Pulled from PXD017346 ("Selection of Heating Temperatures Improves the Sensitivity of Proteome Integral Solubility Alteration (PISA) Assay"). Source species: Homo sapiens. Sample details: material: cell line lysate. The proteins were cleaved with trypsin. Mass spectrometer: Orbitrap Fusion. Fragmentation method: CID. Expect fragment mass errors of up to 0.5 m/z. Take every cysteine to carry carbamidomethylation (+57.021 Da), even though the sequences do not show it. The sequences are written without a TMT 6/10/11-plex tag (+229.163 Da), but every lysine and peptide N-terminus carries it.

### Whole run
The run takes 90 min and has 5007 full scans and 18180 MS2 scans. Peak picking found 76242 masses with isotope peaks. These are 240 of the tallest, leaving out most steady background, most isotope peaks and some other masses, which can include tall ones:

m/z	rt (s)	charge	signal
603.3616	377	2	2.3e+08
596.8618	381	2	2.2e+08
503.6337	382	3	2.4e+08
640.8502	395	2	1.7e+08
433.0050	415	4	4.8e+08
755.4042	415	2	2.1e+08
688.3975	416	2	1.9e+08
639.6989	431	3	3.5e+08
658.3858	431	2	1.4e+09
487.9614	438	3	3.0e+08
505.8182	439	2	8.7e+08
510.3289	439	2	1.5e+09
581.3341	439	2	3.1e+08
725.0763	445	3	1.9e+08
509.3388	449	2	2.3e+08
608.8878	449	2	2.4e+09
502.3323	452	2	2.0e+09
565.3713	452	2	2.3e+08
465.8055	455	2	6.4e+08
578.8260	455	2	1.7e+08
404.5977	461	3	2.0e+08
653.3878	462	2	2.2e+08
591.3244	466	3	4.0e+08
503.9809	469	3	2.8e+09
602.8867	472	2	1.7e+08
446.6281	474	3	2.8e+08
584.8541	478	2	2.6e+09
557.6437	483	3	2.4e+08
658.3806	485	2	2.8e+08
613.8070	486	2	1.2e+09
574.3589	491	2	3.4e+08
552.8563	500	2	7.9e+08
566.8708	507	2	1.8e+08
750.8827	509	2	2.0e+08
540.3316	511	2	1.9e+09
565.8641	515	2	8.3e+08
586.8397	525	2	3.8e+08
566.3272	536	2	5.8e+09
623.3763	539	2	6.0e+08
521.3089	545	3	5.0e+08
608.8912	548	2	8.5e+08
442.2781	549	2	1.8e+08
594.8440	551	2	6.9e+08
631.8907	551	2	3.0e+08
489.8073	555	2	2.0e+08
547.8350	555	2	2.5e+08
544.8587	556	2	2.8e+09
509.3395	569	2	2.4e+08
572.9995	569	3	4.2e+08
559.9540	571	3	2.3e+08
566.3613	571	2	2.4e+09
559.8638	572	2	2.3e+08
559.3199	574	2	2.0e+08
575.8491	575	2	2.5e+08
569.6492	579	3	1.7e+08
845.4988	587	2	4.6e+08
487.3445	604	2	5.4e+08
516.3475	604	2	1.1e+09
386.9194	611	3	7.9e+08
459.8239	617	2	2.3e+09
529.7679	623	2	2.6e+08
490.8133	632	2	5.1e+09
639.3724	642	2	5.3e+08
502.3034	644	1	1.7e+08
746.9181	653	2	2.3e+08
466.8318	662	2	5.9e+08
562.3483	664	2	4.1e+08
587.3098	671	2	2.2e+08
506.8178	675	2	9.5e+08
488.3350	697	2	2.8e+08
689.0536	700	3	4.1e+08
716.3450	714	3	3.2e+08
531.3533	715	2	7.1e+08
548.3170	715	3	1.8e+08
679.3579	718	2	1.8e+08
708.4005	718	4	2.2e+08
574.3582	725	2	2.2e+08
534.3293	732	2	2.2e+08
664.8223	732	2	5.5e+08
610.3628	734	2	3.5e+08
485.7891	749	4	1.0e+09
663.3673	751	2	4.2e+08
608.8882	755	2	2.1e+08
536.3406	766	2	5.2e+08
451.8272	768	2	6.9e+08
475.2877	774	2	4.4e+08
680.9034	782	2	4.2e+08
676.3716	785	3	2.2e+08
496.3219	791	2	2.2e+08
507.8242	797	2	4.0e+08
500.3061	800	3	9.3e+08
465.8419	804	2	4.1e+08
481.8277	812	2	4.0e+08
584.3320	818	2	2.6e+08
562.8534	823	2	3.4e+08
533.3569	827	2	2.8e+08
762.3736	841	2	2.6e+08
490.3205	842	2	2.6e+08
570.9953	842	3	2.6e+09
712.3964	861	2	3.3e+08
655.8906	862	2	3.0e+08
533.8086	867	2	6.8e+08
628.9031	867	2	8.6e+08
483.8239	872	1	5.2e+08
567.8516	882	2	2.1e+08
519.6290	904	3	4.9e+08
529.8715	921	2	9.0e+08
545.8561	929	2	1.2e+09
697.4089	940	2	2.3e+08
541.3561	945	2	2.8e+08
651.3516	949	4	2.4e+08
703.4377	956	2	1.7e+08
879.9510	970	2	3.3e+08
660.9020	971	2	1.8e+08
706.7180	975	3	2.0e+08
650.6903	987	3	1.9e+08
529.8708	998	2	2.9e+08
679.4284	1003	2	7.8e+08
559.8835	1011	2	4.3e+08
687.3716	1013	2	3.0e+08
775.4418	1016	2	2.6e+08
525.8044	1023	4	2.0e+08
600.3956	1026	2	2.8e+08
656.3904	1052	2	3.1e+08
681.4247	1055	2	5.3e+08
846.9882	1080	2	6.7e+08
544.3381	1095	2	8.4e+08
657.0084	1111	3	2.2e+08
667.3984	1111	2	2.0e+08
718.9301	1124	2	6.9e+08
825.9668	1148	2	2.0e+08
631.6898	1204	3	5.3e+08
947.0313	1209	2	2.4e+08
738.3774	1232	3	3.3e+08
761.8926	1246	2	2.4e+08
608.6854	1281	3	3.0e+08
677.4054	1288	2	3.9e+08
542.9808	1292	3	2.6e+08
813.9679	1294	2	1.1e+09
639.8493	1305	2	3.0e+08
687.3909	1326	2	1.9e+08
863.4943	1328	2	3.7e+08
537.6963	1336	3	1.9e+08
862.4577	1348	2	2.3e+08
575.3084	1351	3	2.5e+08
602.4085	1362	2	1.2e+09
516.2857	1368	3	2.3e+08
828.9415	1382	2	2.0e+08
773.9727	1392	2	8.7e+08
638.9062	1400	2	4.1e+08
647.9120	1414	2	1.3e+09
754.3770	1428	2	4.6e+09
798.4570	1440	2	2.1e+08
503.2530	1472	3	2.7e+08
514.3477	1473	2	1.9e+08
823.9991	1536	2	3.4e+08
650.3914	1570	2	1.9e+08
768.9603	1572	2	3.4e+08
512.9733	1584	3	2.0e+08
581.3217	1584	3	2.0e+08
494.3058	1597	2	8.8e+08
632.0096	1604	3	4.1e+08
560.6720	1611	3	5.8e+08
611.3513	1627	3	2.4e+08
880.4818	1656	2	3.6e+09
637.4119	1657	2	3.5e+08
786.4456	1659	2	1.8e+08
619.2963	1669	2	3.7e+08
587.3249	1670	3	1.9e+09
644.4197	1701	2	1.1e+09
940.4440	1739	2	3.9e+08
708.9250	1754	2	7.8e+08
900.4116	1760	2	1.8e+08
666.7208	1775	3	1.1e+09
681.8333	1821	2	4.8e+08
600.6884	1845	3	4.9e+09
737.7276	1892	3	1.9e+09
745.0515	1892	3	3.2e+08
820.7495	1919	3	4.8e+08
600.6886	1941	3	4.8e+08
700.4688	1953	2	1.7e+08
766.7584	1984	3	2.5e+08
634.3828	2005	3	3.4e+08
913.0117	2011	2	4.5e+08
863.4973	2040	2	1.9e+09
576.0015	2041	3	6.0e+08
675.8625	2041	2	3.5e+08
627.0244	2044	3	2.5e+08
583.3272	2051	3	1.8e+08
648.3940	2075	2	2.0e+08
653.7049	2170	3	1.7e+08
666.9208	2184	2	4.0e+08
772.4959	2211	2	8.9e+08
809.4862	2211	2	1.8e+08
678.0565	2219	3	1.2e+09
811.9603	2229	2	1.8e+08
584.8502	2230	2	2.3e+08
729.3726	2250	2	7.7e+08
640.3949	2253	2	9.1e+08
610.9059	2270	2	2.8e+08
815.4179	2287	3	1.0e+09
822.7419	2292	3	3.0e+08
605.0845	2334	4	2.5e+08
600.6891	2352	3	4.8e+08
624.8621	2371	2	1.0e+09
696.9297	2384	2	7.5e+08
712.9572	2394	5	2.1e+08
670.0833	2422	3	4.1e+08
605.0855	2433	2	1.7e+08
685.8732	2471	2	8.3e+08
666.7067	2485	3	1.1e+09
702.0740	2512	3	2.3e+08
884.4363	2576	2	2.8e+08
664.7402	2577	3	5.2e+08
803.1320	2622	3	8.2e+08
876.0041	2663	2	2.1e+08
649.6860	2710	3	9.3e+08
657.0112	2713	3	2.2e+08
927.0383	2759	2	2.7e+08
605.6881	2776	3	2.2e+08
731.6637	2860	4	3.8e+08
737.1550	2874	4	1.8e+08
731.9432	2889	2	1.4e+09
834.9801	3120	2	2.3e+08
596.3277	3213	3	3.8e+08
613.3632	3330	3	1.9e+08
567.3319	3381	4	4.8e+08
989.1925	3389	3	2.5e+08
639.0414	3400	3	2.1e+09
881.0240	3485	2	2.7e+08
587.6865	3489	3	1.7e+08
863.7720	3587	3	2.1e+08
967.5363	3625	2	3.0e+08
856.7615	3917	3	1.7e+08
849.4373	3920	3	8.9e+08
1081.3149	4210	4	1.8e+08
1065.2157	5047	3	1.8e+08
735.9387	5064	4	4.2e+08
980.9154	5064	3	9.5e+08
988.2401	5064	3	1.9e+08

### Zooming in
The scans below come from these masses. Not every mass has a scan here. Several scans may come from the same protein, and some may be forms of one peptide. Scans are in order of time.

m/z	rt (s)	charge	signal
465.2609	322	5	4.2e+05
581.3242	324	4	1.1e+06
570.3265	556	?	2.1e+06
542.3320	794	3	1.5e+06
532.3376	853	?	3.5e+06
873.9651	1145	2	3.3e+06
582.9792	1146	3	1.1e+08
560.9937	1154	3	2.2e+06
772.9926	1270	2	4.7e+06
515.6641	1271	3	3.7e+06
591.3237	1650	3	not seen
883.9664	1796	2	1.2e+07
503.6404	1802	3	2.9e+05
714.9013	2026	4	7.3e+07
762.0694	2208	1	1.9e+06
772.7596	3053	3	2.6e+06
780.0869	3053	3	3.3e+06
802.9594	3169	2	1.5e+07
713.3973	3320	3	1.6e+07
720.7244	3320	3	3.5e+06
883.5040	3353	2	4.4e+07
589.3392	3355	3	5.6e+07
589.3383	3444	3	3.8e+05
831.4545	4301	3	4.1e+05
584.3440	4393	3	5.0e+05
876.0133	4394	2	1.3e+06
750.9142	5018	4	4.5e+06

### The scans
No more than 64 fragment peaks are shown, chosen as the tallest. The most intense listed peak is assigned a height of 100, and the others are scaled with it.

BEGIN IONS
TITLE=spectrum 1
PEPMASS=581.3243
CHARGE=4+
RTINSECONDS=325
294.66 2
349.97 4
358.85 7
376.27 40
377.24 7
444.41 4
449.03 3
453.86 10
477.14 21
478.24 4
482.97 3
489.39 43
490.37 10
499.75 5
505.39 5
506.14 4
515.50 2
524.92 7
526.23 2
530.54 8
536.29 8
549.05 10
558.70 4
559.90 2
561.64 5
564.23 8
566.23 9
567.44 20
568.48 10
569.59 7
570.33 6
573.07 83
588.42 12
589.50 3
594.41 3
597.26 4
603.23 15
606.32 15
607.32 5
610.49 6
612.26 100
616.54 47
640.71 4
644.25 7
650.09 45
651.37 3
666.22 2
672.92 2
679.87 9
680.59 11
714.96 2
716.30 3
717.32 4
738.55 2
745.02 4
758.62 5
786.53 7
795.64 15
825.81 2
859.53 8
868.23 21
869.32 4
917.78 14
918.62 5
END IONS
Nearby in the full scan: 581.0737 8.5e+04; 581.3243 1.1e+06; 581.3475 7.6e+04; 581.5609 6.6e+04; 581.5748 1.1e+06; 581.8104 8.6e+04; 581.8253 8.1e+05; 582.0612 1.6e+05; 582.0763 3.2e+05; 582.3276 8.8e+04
Assigned peaks: 376.27 = y_1 +K; 489.39 = y_2 +I; 588.42 = y_3 +V; 717.32 = y_4 +E; 679.87 = b_9^2+; 453.86 = b_9^3+; 536.29 = b_11^3+ +SC; 868.23 = b_12^2+ +E; 917.78 = b_13^2+ +V; 612.26 = b_13^3+; 616.54 = a_3; 573.07 = b_7-H2O^2+ or b_12-H2O^3+; 377.24 = y_1 isotope; 490.37 = y_2 isotope; 589.50 = y_3 isotope
First choice: REERPQHPVSCEVIK (prob. 0.98)

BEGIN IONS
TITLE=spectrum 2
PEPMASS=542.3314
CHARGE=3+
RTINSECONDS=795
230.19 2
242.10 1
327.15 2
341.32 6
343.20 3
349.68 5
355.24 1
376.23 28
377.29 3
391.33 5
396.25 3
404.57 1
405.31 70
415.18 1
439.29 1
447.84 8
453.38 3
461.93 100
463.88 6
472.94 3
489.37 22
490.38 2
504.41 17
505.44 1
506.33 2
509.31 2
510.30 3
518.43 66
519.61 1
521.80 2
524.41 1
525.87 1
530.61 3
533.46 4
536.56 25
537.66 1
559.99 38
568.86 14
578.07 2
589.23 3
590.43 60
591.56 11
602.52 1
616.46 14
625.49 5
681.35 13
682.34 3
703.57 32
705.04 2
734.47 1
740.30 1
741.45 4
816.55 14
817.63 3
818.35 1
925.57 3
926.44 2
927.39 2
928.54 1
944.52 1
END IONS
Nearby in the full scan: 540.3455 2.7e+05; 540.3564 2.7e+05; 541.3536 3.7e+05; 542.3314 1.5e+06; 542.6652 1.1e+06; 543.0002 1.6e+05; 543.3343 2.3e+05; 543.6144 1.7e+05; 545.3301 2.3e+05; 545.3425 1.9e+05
Assigned peaks: 376.23 = y_1 +K; 489.37 = y_2 +L; 590.43 = y_3 +T; 703.57 = y_4 +I; 816.55 = y_5 +L; 472.94 = y_6^2+ +Q; 681.35 = b_4; 341.32 = b_4^2+; 405.31 = b_5^2+ +Q; 461.93 = b_6^2+ +L; 518.43 = b_7^2+ +I; 568.86 = b_8^2+ +T; 625.49 = b_9^2+ +L; 463.88 = y_6-H2O^2+; 396.25 = b_5-H2O^2+; 559.99 = b_8-H2O^2+; 616.46 = b_9-H2O^2+; 536.56 = p-H2O^3+; 377.29 = y_1 isotope; 490.38 = y_2 isotope; 591.56 = y_3 isotope; 682.34 = b_4 isotope; 817.63 = y_5 isotope
First choice: ANEHQLITLK (prob. 0.99)

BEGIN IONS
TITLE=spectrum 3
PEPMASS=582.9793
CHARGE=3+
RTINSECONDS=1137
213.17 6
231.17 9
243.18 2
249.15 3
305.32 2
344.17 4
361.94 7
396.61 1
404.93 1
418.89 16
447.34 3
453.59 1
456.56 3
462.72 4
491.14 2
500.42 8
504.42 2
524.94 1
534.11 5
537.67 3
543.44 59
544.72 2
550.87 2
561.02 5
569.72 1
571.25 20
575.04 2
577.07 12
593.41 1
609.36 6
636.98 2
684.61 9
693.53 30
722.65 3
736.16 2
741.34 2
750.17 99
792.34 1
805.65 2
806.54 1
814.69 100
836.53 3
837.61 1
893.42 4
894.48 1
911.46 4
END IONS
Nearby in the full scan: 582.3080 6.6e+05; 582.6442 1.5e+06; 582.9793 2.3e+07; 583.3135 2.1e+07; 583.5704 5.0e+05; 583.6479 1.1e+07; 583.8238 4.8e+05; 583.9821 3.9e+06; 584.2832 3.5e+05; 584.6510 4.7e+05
Assigned peaks: 249.15 = y_2 +ET; 911.46 = y_8; 609.36 = b_3 +HLE; 305.32 = b_3^2+; 361.94 = b_4^2+ +I; 836.53 = b_5 +N; 418.89 = b_5^2+; 636.98 = b_9^2+; 693.53 = b_10^2+ +I; 750.17 = b_11^2+ +I; 500.42 = b_11^3+; 814.69 = b_12^2+ +E; 543.44 = b_12^3+; 231.17 = y_2-H2O; 344.17 = y_3-H2O; 447.34 = y_8-H2O^2+; 504.42 = y_9-H2O^2+; 684.61 = b_10-H2O^2+; 577.07 = p-H2O^3+; 837.61 = b_5 isotope
First choice: HLEINPDHSIIET (prob. 0.99)

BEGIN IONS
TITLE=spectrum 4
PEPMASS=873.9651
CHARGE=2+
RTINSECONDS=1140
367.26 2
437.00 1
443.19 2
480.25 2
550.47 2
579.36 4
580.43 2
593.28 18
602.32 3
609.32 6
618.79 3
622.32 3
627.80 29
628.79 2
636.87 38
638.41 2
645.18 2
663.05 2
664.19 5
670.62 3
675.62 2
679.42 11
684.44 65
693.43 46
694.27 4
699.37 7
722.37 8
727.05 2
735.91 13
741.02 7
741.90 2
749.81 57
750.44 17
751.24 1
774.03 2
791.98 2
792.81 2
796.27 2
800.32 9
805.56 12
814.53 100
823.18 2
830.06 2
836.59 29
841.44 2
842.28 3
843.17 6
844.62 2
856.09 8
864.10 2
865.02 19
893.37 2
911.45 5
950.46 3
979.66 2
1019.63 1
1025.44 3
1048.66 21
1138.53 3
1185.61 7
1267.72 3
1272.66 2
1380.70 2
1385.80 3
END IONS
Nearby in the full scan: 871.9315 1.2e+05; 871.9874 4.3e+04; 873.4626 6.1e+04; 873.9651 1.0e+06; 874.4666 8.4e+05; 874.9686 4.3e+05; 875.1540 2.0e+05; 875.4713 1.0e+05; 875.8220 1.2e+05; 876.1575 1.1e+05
Same neutral mass as scan 3, in a different charge state and at about the same time. Shared peaks include scan 3's b_3, b_5, b_9^2+, b_10^2+, b_11^2+ and y_8.
Assigned peaks: 699.37 = y_6; 814.53 = y_7 +D; 911.45 = y_8 +P; 1025.44 = y_9 +N; 1138.53 = y_10 +I; 1267.72 = y_11 +E; 1380.70 = y_12 +L; 367.26 = b_1 +H; 480.25 = b_2 +L; 609.32 = b_3 +E; 722.37 = b_4 +I; 836.59 = b_5 +N; 1048.66 = b_7 +PD; 1185.61 = b_8 +H; 593.28 = b_8^2+; 1272.66 = b_9 +S; 636.87 = b_9^2+; 1385.80 = b_10 +I; 693.43 = b_10^2+; 749.81 = b_11^2+ +I; 796.27 = y_7-H2O; 627.80 = b_9-H2O^2+; 684.44 = b_10-H2O^2+; 805.56 = b_12-H2O^2+; 865.02 = p-H2O^2+
First choice: HLEINPDHSIIET (prob. 0.99)

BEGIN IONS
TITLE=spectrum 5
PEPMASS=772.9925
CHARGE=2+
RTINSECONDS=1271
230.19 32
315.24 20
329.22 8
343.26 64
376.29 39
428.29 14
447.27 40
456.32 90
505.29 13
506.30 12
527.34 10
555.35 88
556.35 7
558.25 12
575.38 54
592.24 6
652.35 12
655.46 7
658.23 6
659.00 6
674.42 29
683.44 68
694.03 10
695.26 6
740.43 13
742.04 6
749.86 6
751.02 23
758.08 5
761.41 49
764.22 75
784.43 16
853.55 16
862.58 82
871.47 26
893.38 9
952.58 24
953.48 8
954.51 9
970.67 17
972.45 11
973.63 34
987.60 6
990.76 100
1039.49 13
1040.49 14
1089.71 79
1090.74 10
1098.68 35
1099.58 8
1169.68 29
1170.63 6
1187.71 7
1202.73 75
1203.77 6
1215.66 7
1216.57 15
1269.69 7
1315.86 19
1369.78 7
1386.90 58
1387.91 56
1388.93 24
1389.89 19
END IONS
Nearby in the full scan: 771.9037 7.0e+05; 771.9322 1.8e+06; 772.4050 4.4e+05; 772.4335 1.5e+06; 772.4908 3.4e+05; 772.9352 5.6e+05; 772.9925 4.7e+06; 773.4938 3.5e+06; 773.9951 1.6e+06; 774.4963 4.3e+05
Assigned peaks: 376.29 = y_1 +K; 447.27 = y_2 +A; 575.38 = y_3 +Q; 674.42 = y_4 +V; 761.41 = y_5 +S; 862.58 = y_6 +T; 990.76 = y_7 +Q; 1089.71 = y_8 +V; 1202.73 = y_9 +L; 343.26 = b_1 +L; 456.32 = b_2 +L; 555.35 = b_3 +V; 683.44 = b_4 +Q; 784.43 = b_5 +T; 871.47 = b_6 +S; 970.67 = b_7 +V; 1098.68 = b_8 +Q; 1169.68 = b_9 +A; 558.25 = y_3-NH3; 853.55 = b_6-H2O; 952.58 = b_7-H2O; 315.24 = a_1; 428.29 = a_2; 527.34 = a_3; 655.46 = a_4; 764.22 = p-H2O^2+; 556.35 = b_3 isotope; 1090.74 = y_8 isotope; 1099.58 = b_8 isotope; 1170.63 = b_9 isotope; 1203.77 = y_9 isotope
First choice: LLVQTSVQAK (prob. 0.99)

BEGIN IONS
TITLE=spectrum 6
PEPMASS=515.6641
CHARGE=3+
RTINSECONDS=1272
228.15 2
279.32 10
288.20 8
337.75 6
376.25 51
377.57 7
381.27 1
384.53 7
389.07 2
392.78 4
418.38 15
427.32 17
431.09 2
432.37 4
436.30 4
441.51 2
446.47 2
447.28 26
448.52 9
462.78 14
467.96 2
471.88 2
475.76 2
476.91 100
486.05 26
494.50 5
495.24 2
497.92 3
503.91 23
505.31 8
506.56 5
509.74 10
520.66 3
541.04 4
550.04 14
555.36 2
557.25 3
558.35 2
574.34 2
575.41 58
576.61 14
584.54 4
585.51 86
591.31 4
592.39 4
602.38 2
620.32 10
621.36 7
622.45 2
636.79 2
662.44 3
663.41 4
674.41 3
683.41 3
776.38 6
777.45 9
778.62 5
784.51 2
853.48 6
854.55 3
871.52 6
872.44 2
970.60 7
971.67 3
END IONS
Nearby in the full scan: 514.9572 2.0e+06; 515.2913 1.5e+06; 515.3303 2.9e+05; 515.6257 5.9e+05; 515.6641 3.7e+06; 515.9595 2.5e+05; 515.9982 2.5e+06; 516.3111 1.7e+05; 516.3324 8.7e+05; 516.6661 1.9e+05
The same neutral mass as scan 5, in a different charge state and at about the same time. The peaks in common include scan 5's b_4, b_5, b_6, b_7, y_1, y_2, y_3 and y_4.
Assigned peaks: 376.25 = y_1 +K; 447.28 = y_2 +A; 575.41 = y_3 +Q; 288.20 = y_3^2+; 674.41 = y_4 +V; 555.36 = b_3 +LLV; 683.41 = b_4 +Q; 784.51 = b_5 +T; 392.78 = b_5^2+; 871.52 = b_6 +S; 436.30 = b_6^2+; 970.60 = b_7 +V; 486.05 = b_7^2+; 550.04 = b_8^2+ +Q; 585.51 = b_9^2+ +A; 853.48 = b_6-H2O; 427.32 = b_6-H2O^2+; 476.91 = b_7-H2O^2+; 509.74 = p-H2O^3+; 872.44 = b_6 isotope; 971.67 = b_7 isotope
First choice: LLVQTSVQAK (prob. 0.99)

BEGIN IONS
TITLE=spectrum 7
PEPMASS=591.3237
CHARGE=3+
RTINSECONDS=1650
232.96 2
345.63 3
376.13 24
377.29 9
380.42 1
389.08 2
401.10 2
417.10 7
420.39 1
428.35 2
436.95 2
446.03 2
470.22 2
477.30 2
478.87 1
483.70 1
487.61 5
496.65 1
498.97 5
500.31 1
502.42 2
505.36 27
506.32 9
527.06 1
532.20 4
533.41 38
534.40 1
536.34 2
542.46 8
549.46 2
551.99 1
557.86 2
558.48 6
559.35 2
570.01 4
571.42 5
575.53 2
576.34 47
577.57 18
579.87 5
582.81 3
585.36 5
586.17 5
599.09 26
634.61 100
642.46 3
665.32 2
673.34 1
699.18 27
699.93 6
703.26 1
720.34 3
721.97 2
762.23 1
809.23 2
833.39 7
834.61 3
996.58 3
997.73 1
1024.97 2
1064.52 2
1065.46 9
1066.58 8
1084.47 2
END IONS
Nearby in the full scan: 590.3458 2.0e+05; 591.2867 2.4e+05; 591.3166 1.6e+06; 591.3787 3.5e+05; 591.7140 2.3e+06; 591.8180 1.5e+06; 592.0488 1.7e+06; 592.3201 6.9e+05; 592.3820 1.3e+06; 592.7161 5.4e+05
Assigned peaks: 376.13 = y_1 +K; 505.36 = y_2 +E; 576.34 = y_3 +A; 720.34 = b_4; 833.39 = b_5 +L; 996.58 = b_6 +Y; 498.97 = b_6^2+; 542.46 = b_7^2+ +S; 599.09 = b_8^2+ +I; 634.61 = b_9^2+ +A; 699.18 = b_10^2+ +E; 558.48 = y_3-H2O; 1065.46 = b_7-H2O; 533.41 = b_7-H2O^2+; 585.36 = p-H2O^3+; 506.32 = y_2 isotope; 559.35 = y_3-H2O isotope; 997.73 = b_6 isotope
First choice: M[Oxidation]DEVLYSIAEK (prob. 0.99)

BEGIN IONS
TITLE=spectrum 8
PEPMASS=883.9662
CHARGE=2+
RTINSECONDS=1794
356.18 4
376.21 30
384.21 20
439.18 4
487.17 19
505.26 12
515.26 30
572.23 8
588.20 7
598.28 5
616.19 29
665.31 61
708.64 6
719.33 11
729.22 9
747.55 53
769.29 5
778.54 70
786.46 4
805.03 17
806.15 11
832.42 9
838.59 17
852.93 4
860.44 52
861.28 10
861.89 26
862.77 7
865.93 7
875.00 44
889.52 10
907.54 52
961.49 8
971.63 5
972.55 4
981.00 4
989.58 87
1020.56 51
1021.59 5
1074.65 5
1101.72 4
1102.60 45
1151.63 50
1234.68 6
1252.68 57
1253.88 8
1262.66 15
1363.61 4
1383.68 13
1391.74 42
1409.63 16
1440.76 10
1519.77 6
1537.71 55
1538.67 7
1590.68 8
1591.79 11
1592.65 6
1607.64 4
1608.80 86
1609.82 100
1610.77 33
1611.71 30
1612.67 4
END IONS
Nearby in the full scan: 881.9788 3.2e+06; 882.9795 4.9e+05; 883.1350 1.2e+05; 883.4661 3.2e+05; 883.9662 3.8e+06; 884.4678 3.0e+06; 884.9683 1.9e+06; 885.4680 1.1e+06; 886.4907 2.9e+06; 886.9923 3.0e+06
Assigned peaks: 376.21 = y_1 +K; 505.26 = y_2 +E; 665.31 = y_3 +C; 778.54 = y_4 +I; 907.54 = y_5 +E; 1020.56 = y_6 +I; 1151.63 = y_7 +M; 1252.68 = y_8 +T; 1383.68 = y_9 +M; 1440.76 = y_10 +G; 384.21 = b_2 +PG; 515.26 = b_3 +M; 616.19 = b_4 +T; 747.55 = b_5 +M; 860.44 = b_6 +I; 989.58 = b_7 +E; 1102.60 = b_8 +I; 1262.66 = b_9 +C; 1391.74 = b_10 +E; 889.52 = y_5-H2O; 598.28 = b_4-H2O; 971.63 = b_7-H2O; 356.18 = a_2; 487.17 = a_3; 961.49 = a_7; 1074.65 = a_8; 1363.61 = a_10; 875.00 = p-H2O^2+; 861.28 = b_6 isotope; 1021.59 = y_6 isotope; 1253.88 = y_8 isotope
First choice: PGMTMIEICEK (prob. 0.99)

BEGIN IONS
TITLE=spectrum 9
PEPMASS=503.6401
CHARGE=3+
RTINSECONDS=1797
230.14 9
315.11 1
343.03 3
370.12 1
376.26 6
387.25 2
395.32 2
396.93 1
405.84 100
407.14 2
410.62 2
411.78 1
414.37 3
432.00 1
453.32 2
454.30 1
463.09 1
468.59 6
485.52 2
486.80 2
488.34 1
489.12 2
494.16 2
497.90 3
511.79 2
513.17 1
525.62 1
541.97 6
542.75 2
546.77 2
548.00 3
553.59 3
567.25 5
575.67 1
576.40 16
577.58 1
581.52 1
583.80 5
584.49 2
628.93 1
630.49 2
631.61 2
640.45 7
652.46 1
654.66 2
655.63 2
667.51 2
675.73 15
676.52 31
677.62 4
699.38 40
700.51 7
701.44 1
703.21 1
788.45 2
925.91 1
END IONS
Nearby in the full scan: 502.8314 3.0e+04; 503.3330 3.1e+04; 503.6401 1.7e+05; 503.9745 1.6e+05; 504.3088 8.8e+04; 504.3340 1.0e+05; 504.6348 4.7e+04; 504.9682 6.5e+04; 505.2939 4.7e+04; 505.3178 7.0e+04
Assigned peaks: 376.26 = y_1 +K; 640.45 = y_3 +IE[Cation:Na]; 405.84 = y_5^2+ +AV; 583.80 = y_9^2+; 414.37 = b_2 +LA; 699.38 = b_5 +VAD; 497.90 = p-H2O^3+; 700.51 = b_5 isotope
First choice: LAVADAVIEK and a sodium ion in place of a proton (+21.982 Da), position not fixed by the fragments (prob. 0.90)

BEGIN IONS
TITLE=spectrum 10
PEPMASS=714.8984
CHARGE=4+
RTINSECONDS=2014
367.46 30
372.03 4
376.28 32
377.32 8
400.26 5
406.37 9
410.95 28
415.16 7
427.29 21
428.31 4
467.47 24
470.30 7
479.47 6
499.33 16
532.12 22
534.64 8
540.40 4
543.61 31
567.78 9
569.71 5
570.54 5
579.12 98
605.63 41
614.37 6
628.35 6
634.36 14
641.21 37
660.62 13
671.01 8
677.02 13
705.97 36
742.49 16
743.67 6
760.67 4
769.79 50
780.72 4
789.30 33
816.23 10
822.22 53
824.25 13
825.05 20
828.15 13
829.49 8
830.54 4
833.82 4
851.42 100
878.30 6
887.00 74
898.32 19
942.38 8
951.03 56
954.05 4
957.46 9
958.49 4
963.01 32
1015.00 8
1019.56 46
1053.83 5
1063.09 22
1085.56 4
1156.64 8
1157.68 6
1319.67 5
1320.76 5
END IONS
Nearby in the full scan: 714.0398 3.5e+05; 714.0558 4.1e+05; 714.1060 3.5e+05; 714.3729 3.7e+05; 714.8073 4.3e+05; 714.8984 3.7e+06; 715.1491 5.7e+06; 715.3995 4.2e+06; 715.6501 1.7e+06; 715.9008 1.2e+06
Assigned peaks: 376.28 = y_1 +K; 367.46 = y_2^2+ +K; 410.95 = y_3^2+ +S; 467.47 = y_4^2+ +I; 532.12 = y_5^2+ +E; 605.63 = y_6^2+ +F; 641.21 = y_7^2+ +A; 769.79 = y_9^2+ +QE; 851.42 = y_10^2+ +Y; 567.78 = y_10^3+; 887.00 = y_11^2+ +A; 951.03 = y_12^2+ +Q; 634.36 = y_12^3+; 1015.00 = y_13^2+ +Q; 677.02 = y_13^3+; 400.26 = b_2 +GI; 499.33 = b_3 +V; 614.37 = b_4 +D; 742.49 = b_5 +Q; 829.49 = b_6 +S; 957.46 = b_7 +Q; 1085.56 = b_8 +Q; 1156.64 = b_9 +A; 579.12 = b_9^2+; 1319.67 = b_10 +Y; 660.62 = b_10^2+; 789.30 = b_12^2+ +QE; 824.25 = b_13^2+ +A; 898.32 = b_14^2+ +F; 377.32 = y_1 isotope; 743.67 = b_5 isotope; 830.54 = b_6 isotope; 958.49 = b_7 isotope; 1157.68 = b_9 isotope; 1320.76 = b_10 isotope
First choice: GIVDQSQQAYQEAFEISKK (prob. 0.99)

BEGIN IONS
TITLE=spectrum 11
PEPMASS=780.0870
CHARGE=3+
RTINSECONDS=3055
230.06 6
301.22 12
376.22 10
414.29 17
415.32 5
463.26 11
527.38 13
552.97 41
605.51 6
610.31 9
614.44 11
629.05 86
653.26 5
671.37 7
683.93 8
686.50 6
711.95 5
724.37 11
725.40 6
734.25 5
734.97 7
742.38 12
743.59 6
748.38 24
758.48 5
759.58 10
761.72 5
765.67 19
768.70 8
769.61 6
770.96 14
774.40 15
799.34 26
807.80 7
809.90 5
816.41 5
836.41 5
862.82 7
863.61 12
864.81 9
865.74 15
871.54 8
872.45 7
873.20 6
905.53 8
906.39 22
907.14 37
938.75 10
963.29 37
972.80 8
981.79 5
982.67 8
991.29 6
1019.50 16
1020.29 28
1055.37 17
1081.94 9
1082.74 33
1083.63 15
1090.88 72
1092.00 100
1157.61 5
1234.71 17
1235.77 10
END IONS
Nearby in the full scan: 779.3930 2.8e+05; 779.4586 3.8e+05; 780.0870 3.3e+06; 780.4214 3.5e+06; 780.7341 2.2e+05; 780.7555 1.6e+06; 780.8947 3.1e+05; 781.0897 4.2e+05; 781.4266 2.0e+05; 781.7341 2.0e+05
Assigned peaks: none
First choice: no peptide assigned

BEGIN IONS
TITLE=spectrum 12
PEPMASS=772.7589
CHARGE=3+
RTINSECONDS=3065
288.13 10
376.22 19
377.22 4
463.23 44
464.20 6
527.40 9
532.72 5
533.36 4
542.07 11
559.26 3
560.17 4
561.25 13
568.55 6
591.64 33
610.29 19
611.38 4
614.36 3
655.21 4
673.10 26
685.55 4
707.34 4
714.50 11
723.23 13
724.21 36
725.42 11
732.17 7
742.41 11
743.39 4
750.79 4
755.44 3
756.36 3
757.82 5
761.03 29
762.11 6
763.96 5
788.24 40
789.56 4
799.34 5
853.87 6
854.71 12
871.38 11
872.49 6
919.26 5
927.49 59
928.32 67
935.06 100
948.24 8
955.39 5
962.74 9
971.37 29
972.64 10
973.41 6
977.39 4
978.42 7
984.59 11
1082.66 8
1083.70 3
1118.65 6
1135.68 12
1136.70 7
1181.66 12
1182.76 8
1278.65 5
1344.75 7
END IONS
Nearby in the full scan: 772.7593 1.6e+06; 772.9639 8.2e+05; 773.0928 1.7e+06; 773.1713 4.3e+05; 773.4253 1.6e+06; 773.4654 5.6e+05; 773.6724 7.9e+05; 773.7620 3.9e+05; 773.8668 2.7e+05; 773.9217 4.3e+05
Assigned peaks: 376.22 = y_1 +K; 463.23 = y_2 +S; 610.29 = y_3 +F; 724.21 = y_4 +N; 871.38 = y_5 +F; 972.64 = y_6 +T; 1135.68 = y_7 +Y; 788.24 = y_12^2+; 527.40 = b_3 +ALL; 614.36 = b_4 +S; 742.41 = b_6 +GA; 799.34 = b_7 +G; 1082.66 = b_10 +PAD; 542.07 = b_10^2+; 1181.66 = b_11 +V; 591.64 = b_11^2+; 1344.75 = b_12 +Y; 673.10 = b_12^2+; 723.23 = b_13^2+ +T; 853.87 = b_15^2+ +FN; 927.49 = b_16^2+ +F; 971.37 = b_17^2+ +S; 707.34 = y_4-NH3; 532.72 = b_10-H2O^2+; 714.50 = b_13-H2O^2+ or a_6; 377.22 = y_1 isotope; 464.20 = y_2 isotope; 611.38 = y_3 isotope; 743.39 = b_6 isotope; 872.49 = y_5 isotope; 1083.70 = b_10 isotope; 1136.70 = y_7 isotope; 1182.76 = b_11 isotope
First choice: ALLSGAGPADVYTFNFSK (prob. 0.99)

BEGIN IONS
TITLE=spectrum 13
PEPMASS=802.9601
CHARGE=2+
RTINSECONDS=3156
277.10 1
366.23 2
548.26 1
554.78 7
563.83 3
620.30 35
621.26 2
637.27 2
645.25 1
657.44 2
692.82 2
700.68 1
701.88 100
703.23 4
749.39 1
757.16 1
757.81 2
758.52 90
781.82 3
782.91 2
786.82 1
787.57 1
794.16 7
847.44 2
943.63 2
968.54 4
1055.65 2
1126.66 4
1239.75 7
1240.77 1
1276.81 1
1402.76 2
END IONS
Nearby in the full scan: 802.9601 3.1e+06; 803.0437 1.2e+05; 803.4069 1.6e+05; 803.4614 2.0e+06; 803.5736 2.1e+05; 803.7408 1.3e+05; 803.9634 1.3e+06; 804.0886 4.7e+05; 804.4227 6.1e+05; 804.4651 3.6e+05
Assigned peaks: 366.23 = y_3 +YLA; 847.44 = y_8; 657.44 = b_4; 758.52 = b_5 +T; 968.54 = b_7 +PL; 1055.65 = b_8 +S; 1126.66 = b_9 +A; 1239.75 = b_10 +L; 1402.76 = b_11 +Y; 794.16 = p-H2O^2+; 1240.77 = b_10 isotope
First choice: VAEQTPLSALYLA (prob. 0.99)

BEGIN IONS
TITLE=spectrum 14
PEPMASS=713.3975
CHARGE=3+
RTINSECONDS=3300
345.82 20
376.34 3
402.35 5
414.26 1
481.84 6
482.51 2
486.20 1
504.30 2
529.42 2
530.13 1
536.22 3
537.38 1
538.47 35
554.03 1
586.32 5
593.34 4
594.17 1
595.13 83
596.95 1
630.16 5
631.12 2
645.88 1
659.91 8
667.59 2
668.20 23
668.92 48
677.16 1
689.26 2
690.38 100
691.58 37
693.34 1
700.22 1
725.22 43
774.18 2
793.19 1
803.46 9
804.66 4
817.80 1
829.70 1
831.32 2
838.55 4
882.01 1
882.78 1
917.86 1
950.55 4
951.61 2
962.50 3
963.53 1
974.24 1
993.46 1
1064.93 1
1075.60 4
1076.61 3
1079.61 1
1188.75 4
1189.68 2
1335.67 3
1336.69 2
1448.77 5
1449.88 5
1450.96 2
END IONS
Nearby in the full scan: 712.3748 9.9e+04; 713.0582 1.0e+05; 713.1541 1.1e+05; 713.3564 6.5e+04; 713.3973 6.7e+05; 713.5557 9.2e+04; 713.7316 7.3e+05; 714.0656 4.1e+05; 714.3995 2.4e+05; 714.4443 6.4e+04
Assigned peaks: 376.34 = y_1 +K; 536.22 = y_2 +C; 593.34 = y_3 +G; 690.38 = y_4 +P; 345.82 = y_4^2+; 803.46 = y_5 +I; 402.35 = y_5^2+; 950.55 = y_6 +F; 962.50 = b_7; 481.84 = b_7^2+; 1075.60 = b_8 +L; 538.47 = b_8^2+; 1188.75 = b_9 +L; 595.13 = b_9^2+; 1335.67 = b_10 +F; 668.20 = b_10^2+; 1448.77 = b_11 +I; 725.22 = b_11^2+; 537.38 = y_2 isotope; 594.17 = y_3 isotope; 804.66 = y_5 isotope; 951.61 = y_6 isotope; 963.53 = b_7 isotope; 1076.61 = b_8 isotope; 1189.68 = b_9 isotope; 1336.69 = b_10 isotope; 1449.88 = b_11 isotope
First choice: IADTSNMLLFIPGCK (prob. 0.99)

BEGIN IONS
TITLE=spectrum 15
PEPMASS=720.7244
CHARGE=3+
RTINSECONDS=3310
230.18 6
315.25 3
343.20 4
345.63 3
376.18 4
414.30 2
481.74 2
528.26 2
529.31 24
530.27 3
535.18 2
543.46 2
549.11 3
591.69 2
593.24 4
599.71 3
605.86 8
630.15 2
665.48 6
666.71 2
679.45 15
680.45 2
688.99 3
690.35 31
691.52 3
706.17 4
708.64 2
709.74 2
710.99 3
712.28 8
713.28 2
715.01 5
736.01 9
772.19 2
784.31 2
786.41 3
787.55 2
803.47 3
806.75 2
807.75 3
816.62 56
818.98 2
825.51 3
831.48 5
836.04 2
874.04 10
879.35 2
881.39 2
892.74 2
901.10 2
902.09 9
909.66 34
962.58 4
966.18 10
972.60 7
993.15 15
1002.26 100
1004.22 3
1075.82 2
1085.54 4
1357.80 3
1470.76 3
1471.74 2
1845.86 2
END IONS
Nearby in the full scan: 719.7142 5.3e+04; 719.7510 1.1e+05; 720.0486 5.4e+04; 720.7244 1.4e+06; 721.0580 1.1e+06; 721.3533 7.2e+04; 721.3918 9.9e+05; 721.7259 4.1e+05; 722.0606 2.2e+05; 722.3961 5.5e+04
Assigned peaks: none
First choice: not identified

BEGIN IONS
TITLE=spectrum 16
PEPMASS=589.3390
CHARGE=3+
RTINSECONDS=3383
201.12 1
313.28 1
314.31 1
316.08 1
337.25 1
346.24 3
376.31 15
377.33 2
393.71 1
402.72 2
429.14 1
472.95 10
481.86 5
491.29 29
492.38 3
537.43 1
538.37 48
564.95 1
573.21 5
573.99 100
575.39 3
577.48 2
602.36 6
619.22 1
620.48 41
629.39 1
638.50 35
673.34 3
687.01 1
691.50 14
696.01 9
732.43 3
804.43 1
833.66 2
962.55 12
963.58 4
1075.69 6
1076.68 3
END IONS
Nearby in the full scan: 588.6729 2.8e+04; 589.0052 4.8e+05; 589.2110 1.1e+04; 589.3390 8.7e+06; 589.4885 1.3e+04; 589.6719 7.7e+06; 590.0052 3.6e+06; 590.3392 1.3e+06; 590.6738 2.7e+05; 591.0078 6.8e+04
Assigned peaks: 376.31 = y_1 +K; 491.29 = y_2 +D; 620.48 = y_3 +E; 691.50 = y_4 +A; 346.24 = y_4^2+; 732.43 = b_4; 962.55 = b_6 +TE; 481.86 = b_6^2+; 1075.69 = b_7 +L; 538.37 = b_7^2+; 573.99 = b_8^2+ +A; 638.50 = b_9^2+ +E; 696.01 = b_10^2+ +D; 602.36 = y_3-H2O; 673.34 = y_4-H2O; 472.95 = b_6-H2O^2+; 377.33 = y_1 isotope; 492.38 = y_2 isotope; 963.58 = b_6 isotope; 1076.68 = b_7 isotope
First choice: LELFTELAEDK (prob. 0.99)

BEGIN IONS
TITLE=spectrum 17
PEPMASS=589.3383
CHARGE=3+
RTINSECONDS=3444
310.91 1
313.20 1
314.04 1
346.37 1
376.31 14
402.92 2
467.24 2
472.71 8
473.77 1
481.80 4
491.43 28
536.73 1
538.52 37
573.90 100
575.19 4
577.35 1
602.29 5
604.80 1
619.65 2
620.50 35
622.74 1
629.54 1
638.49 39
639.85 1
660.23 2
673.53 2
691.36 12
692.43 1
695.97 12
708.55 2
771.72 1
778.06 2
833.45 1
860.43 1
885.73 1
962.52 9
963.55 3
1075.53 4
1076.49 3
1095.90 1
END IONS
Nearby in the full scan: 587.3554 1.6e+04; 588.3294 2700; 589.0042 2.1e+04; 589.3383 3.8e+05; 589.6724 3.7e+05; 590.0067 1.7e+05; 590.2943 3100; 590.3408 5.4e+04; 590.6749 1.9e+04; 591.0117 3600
The same precursor as scan 16. Shared peaks include that scan's b_7^2+, b_8^2+, b_9^2+, b_10^2+, y_1, y_2, y_3 and y_4.
Assigned peaks: 376.31 = y_1 +K; 491.43 = y_2 +D; 620.50 = y_3 +E; 691.36 = y_4 +A; 962.52 = b_6; 481.80 = b_6^2+; 1075.53 = b_7 +L; 538.52 = b_7^2+; 573.90 = b_8^2+ +A; 638.49 = b_9^2+ +E; 695.97 = b_10^2+ +D; 602.29 = y_3-H2O; 673.53 = y_4-H2O; 472.71 = b_6-H2O^2+; 692.43 = y_4 isotope; 963.55 = b_6 isotope; 1076.49 = b_7 isotope
First choice: LELFTELAEDK (prob. 0.99)

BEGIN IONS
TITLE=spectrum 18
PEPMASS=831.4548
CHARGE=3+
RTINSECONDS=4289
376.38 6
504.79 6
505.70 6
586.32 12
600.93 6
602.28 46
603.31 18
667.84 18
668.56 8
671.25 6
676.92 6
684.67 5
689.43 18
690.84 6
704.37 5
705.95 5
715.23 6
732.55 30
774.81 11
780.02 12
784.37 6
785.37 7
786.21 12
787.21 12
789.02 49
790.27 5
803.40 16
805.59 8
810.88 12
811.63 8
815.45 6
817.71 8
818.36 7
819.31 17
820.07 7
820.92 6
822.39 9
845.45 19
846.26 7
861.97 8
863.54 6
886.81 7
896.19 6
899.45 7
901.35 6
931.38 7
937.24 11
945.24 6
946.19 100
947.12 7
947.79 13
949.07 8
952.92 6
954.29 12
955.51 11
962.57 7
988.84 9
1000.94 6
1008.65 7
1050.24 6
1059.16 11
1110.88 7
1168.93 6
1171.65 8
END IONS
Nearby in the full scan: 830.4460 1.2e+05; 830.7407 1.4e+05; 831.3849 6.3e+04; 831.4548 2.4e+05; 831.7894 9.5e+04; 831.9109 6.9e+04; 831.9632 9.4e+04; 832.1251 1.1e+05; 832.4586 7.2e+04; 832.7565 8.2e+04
Assigned peaks: 376.38 = y_1 +K; 602.28 = y_3 +PE; 689.43 = y_4 +S; 803.40 = y_5 +N; 1008.65 = b_7; 1171.65 = b_8 +Y; 586.32 = b_8^2+; 667.84 = b_9^2+ +Y; 732.55 = b_10^2+ +E; 789.02 = b_11^2+ +I; 845.45 = b_12^2+ +L; 946.19 = b_14^2+ +NS; 1059.16 = b_16^2+ +PE; 899.45 = y_6-NH3; 780.02 = b_11-H2O^2+; 937.24 = b_14-H2O^2+; 603.31 = y_3 isotope
First choice: ALNFSVFYYEILNSPEK (prob. 0.99)

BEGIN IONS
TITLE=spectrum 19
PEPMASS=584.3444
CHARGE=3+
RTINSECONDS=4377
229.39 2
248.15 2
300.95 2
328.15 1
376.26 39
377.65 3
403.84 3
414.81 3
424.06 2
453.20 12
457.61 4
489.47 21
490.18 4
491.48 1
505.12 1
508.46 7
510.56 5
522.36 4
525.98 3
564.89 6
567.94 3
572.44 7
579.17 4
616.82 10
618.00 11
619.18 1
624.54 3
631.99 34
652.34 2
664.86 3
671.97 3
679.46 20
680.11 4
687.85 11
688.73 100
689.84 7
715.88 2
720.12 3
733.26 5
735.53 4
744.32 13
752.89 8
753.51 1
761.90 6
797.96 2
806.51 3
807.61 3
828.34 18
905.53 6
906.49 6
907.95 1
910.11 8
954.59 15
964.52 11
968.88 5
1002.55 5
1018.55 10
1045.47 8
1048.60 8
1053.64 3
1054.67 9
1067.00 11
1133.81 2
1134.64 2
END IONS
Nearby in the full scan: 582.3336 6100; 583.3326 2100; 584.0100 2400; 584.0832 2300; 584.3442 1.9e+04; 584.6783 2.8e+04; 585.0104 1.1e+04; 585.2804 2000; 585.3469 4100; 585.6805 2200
Assigned peaks: 376.26 = y_1 +K; 489.47 = y_2 +L; 735.53 = b_4; 806.51 = b_5 +A; 403.84 = b_5^2+; 905.53 = b_6 +V; 453.20 = b_6^2+; 1018.55 = b_7 +L; 631.99 = b_9^2+ +DE; 688.73 = b_10^2+ +L; 679.46 = b_10-H2O^2+
First choice: INMFAVLDELK (prob. 0.99)

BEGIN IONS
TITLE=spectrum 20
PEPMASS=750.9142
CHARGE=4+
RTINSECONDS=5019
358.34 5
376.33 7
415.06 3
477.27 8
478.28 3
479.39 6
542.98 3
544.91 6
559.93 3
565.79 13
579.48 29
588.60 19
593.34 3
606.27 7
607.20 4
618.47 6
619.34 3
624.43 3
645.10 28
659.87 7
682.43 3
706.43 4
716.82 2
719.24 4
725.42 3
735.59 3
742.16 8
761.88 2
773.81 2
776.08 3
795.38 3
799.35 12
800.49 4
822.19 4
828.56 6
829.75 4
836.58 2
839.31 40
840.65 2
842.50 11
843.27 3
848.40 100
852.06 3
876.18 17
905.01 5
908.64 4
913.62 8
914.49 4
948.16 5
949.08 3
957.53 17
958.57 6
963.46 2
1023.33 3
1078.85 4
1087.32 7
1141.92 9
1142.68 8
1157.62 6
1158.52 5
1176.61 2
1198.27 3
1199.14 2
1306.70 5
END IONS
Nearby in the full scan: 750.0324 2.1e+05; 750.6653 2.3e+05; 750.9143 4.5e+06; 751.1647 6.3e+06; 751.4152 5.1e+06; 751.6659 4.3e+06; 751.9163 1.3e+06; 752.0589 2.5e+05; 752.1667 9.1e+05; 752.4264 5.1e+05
Assigned peaks: 376.33 = y_1 +K; 477.27 = y_2 +T; 606.27 = y_3 +E; 706.43 = y_10^2+; 799.35 = y_11^2+ +W; 848.40 = y_12^2+ +P; 565.79 = y_12^3+; 913.62 = y_13^2+ +M; 1087.32 = y_16^2+ +EMS; 618.47 = b_3 +IQF; 828.56 = b_5 +PI; 957.53 = b_6 +E; 1306.70 = b_9 +MSM; 1141.92 = b_17^2+; 1198.27 = b_18^2+ +L; 839.31 = y_12-H2O^2+; 1157.62 = b_8-H2O; 588.60 = b_8^2+ or y_3-H2O; 829.75 = b_5 isotope; 958.57 = b_6 isotope
First choice: IQFPIEMSMPWILTDHILETK (prob. 0.99)

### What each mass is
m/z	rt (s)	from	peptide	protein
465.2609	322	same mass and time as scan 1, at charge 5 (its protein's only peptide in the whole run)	REERPQHPVSCEVIK	DUS2 (rests on one peptide)
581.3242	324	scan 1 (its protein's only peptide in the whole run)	REERPQHPVSCEVIK	DUS2 (rests on one peptide)
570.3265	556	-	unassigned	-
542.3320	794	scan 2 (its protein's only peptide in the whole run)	ANEHQLITLK	CENPE (rests on one peptide)
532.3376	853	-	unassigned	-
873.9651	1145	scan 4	HLEINPDHSIIET	HSP90AA1
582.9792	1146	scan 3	HLEINPDHSIIET	HSP90AA1
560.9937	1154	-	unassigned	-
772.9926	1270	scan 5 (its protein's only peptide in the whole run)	LLVQTSVQAK	RFX1 (rests on one peptide)
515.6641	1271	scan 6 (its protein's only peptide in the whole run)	LLVQTSVQAK	RFX1 (rests on one peptide)
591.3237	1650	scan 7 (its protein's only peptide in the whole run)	M[Oxidation]DEVLYSIAEK	TXNL4A (rests on one peptide)
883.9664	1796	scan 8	PGMTMIEICEK	METAP2
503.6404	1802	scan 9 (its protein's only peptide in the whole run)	LAVADAVIEK plus a sodium ion in place of a proton (+21.982 Da), site not determined	WARS2 (rests on one peptide)
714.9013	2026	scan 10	GIVDQSQQAYQEAFEISKK	YWHAZ
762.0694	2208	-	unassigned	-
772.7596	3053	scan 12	ALLSGAGPADVYTFNFSK	XRCC4
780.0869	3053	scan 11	unassigned	-
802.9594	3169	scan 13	VAEQTPLSALYLA	ALDH1B1
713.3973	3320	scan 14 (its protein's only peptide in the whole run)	IADTSNMLLFIPGCK	DSCC1 (rests on one peptide)
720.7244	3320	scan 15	unassigned	-
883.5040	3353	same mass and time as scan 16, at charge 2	LELFTELAEDK	HSP90AA1
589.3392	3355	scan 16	LELFTELAEDK	HSP90AA1
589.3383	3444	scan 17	LELFTELAEDK	HSP90AA1
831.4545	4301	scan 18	ALNFSVFYYEILNSPEK	YWHAZ (or a close relative)
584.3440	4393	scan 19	INMFAVLDELK	CYFIP1 (or a close relative)
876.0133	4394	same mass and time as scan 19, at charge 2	INMFAVLDELK	CYFIP1 (or a close relative)
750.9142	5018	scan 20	IQFPIEMSMPWILTDHILETK	CYFIP1 (or a close relative)

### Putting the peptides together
- Scans 3, 4, 16 and 17: 2 peptides of Heat shock protein HSP 90-alpha (HSP90AA1, P07900). These scans cover residues 421-431 and 633-645 of its 732 residues.
- Scans 10 and 18: 2 peptides of 14-3-3 protein zeta/delta (YWHAZ, P63104). These scans cover residues 140-158 and 171-187 of its 245 residues. 1 of the peptides could also come from a close relative.
- Scans 19 and 20: 2 peptides of Cytoplasmic FMR1-interacting protein 1 (CYFIP1, Q7L576). These scans cover residues 165-175 and 636-656 of its 1253 residues. Each could also come from a close relative.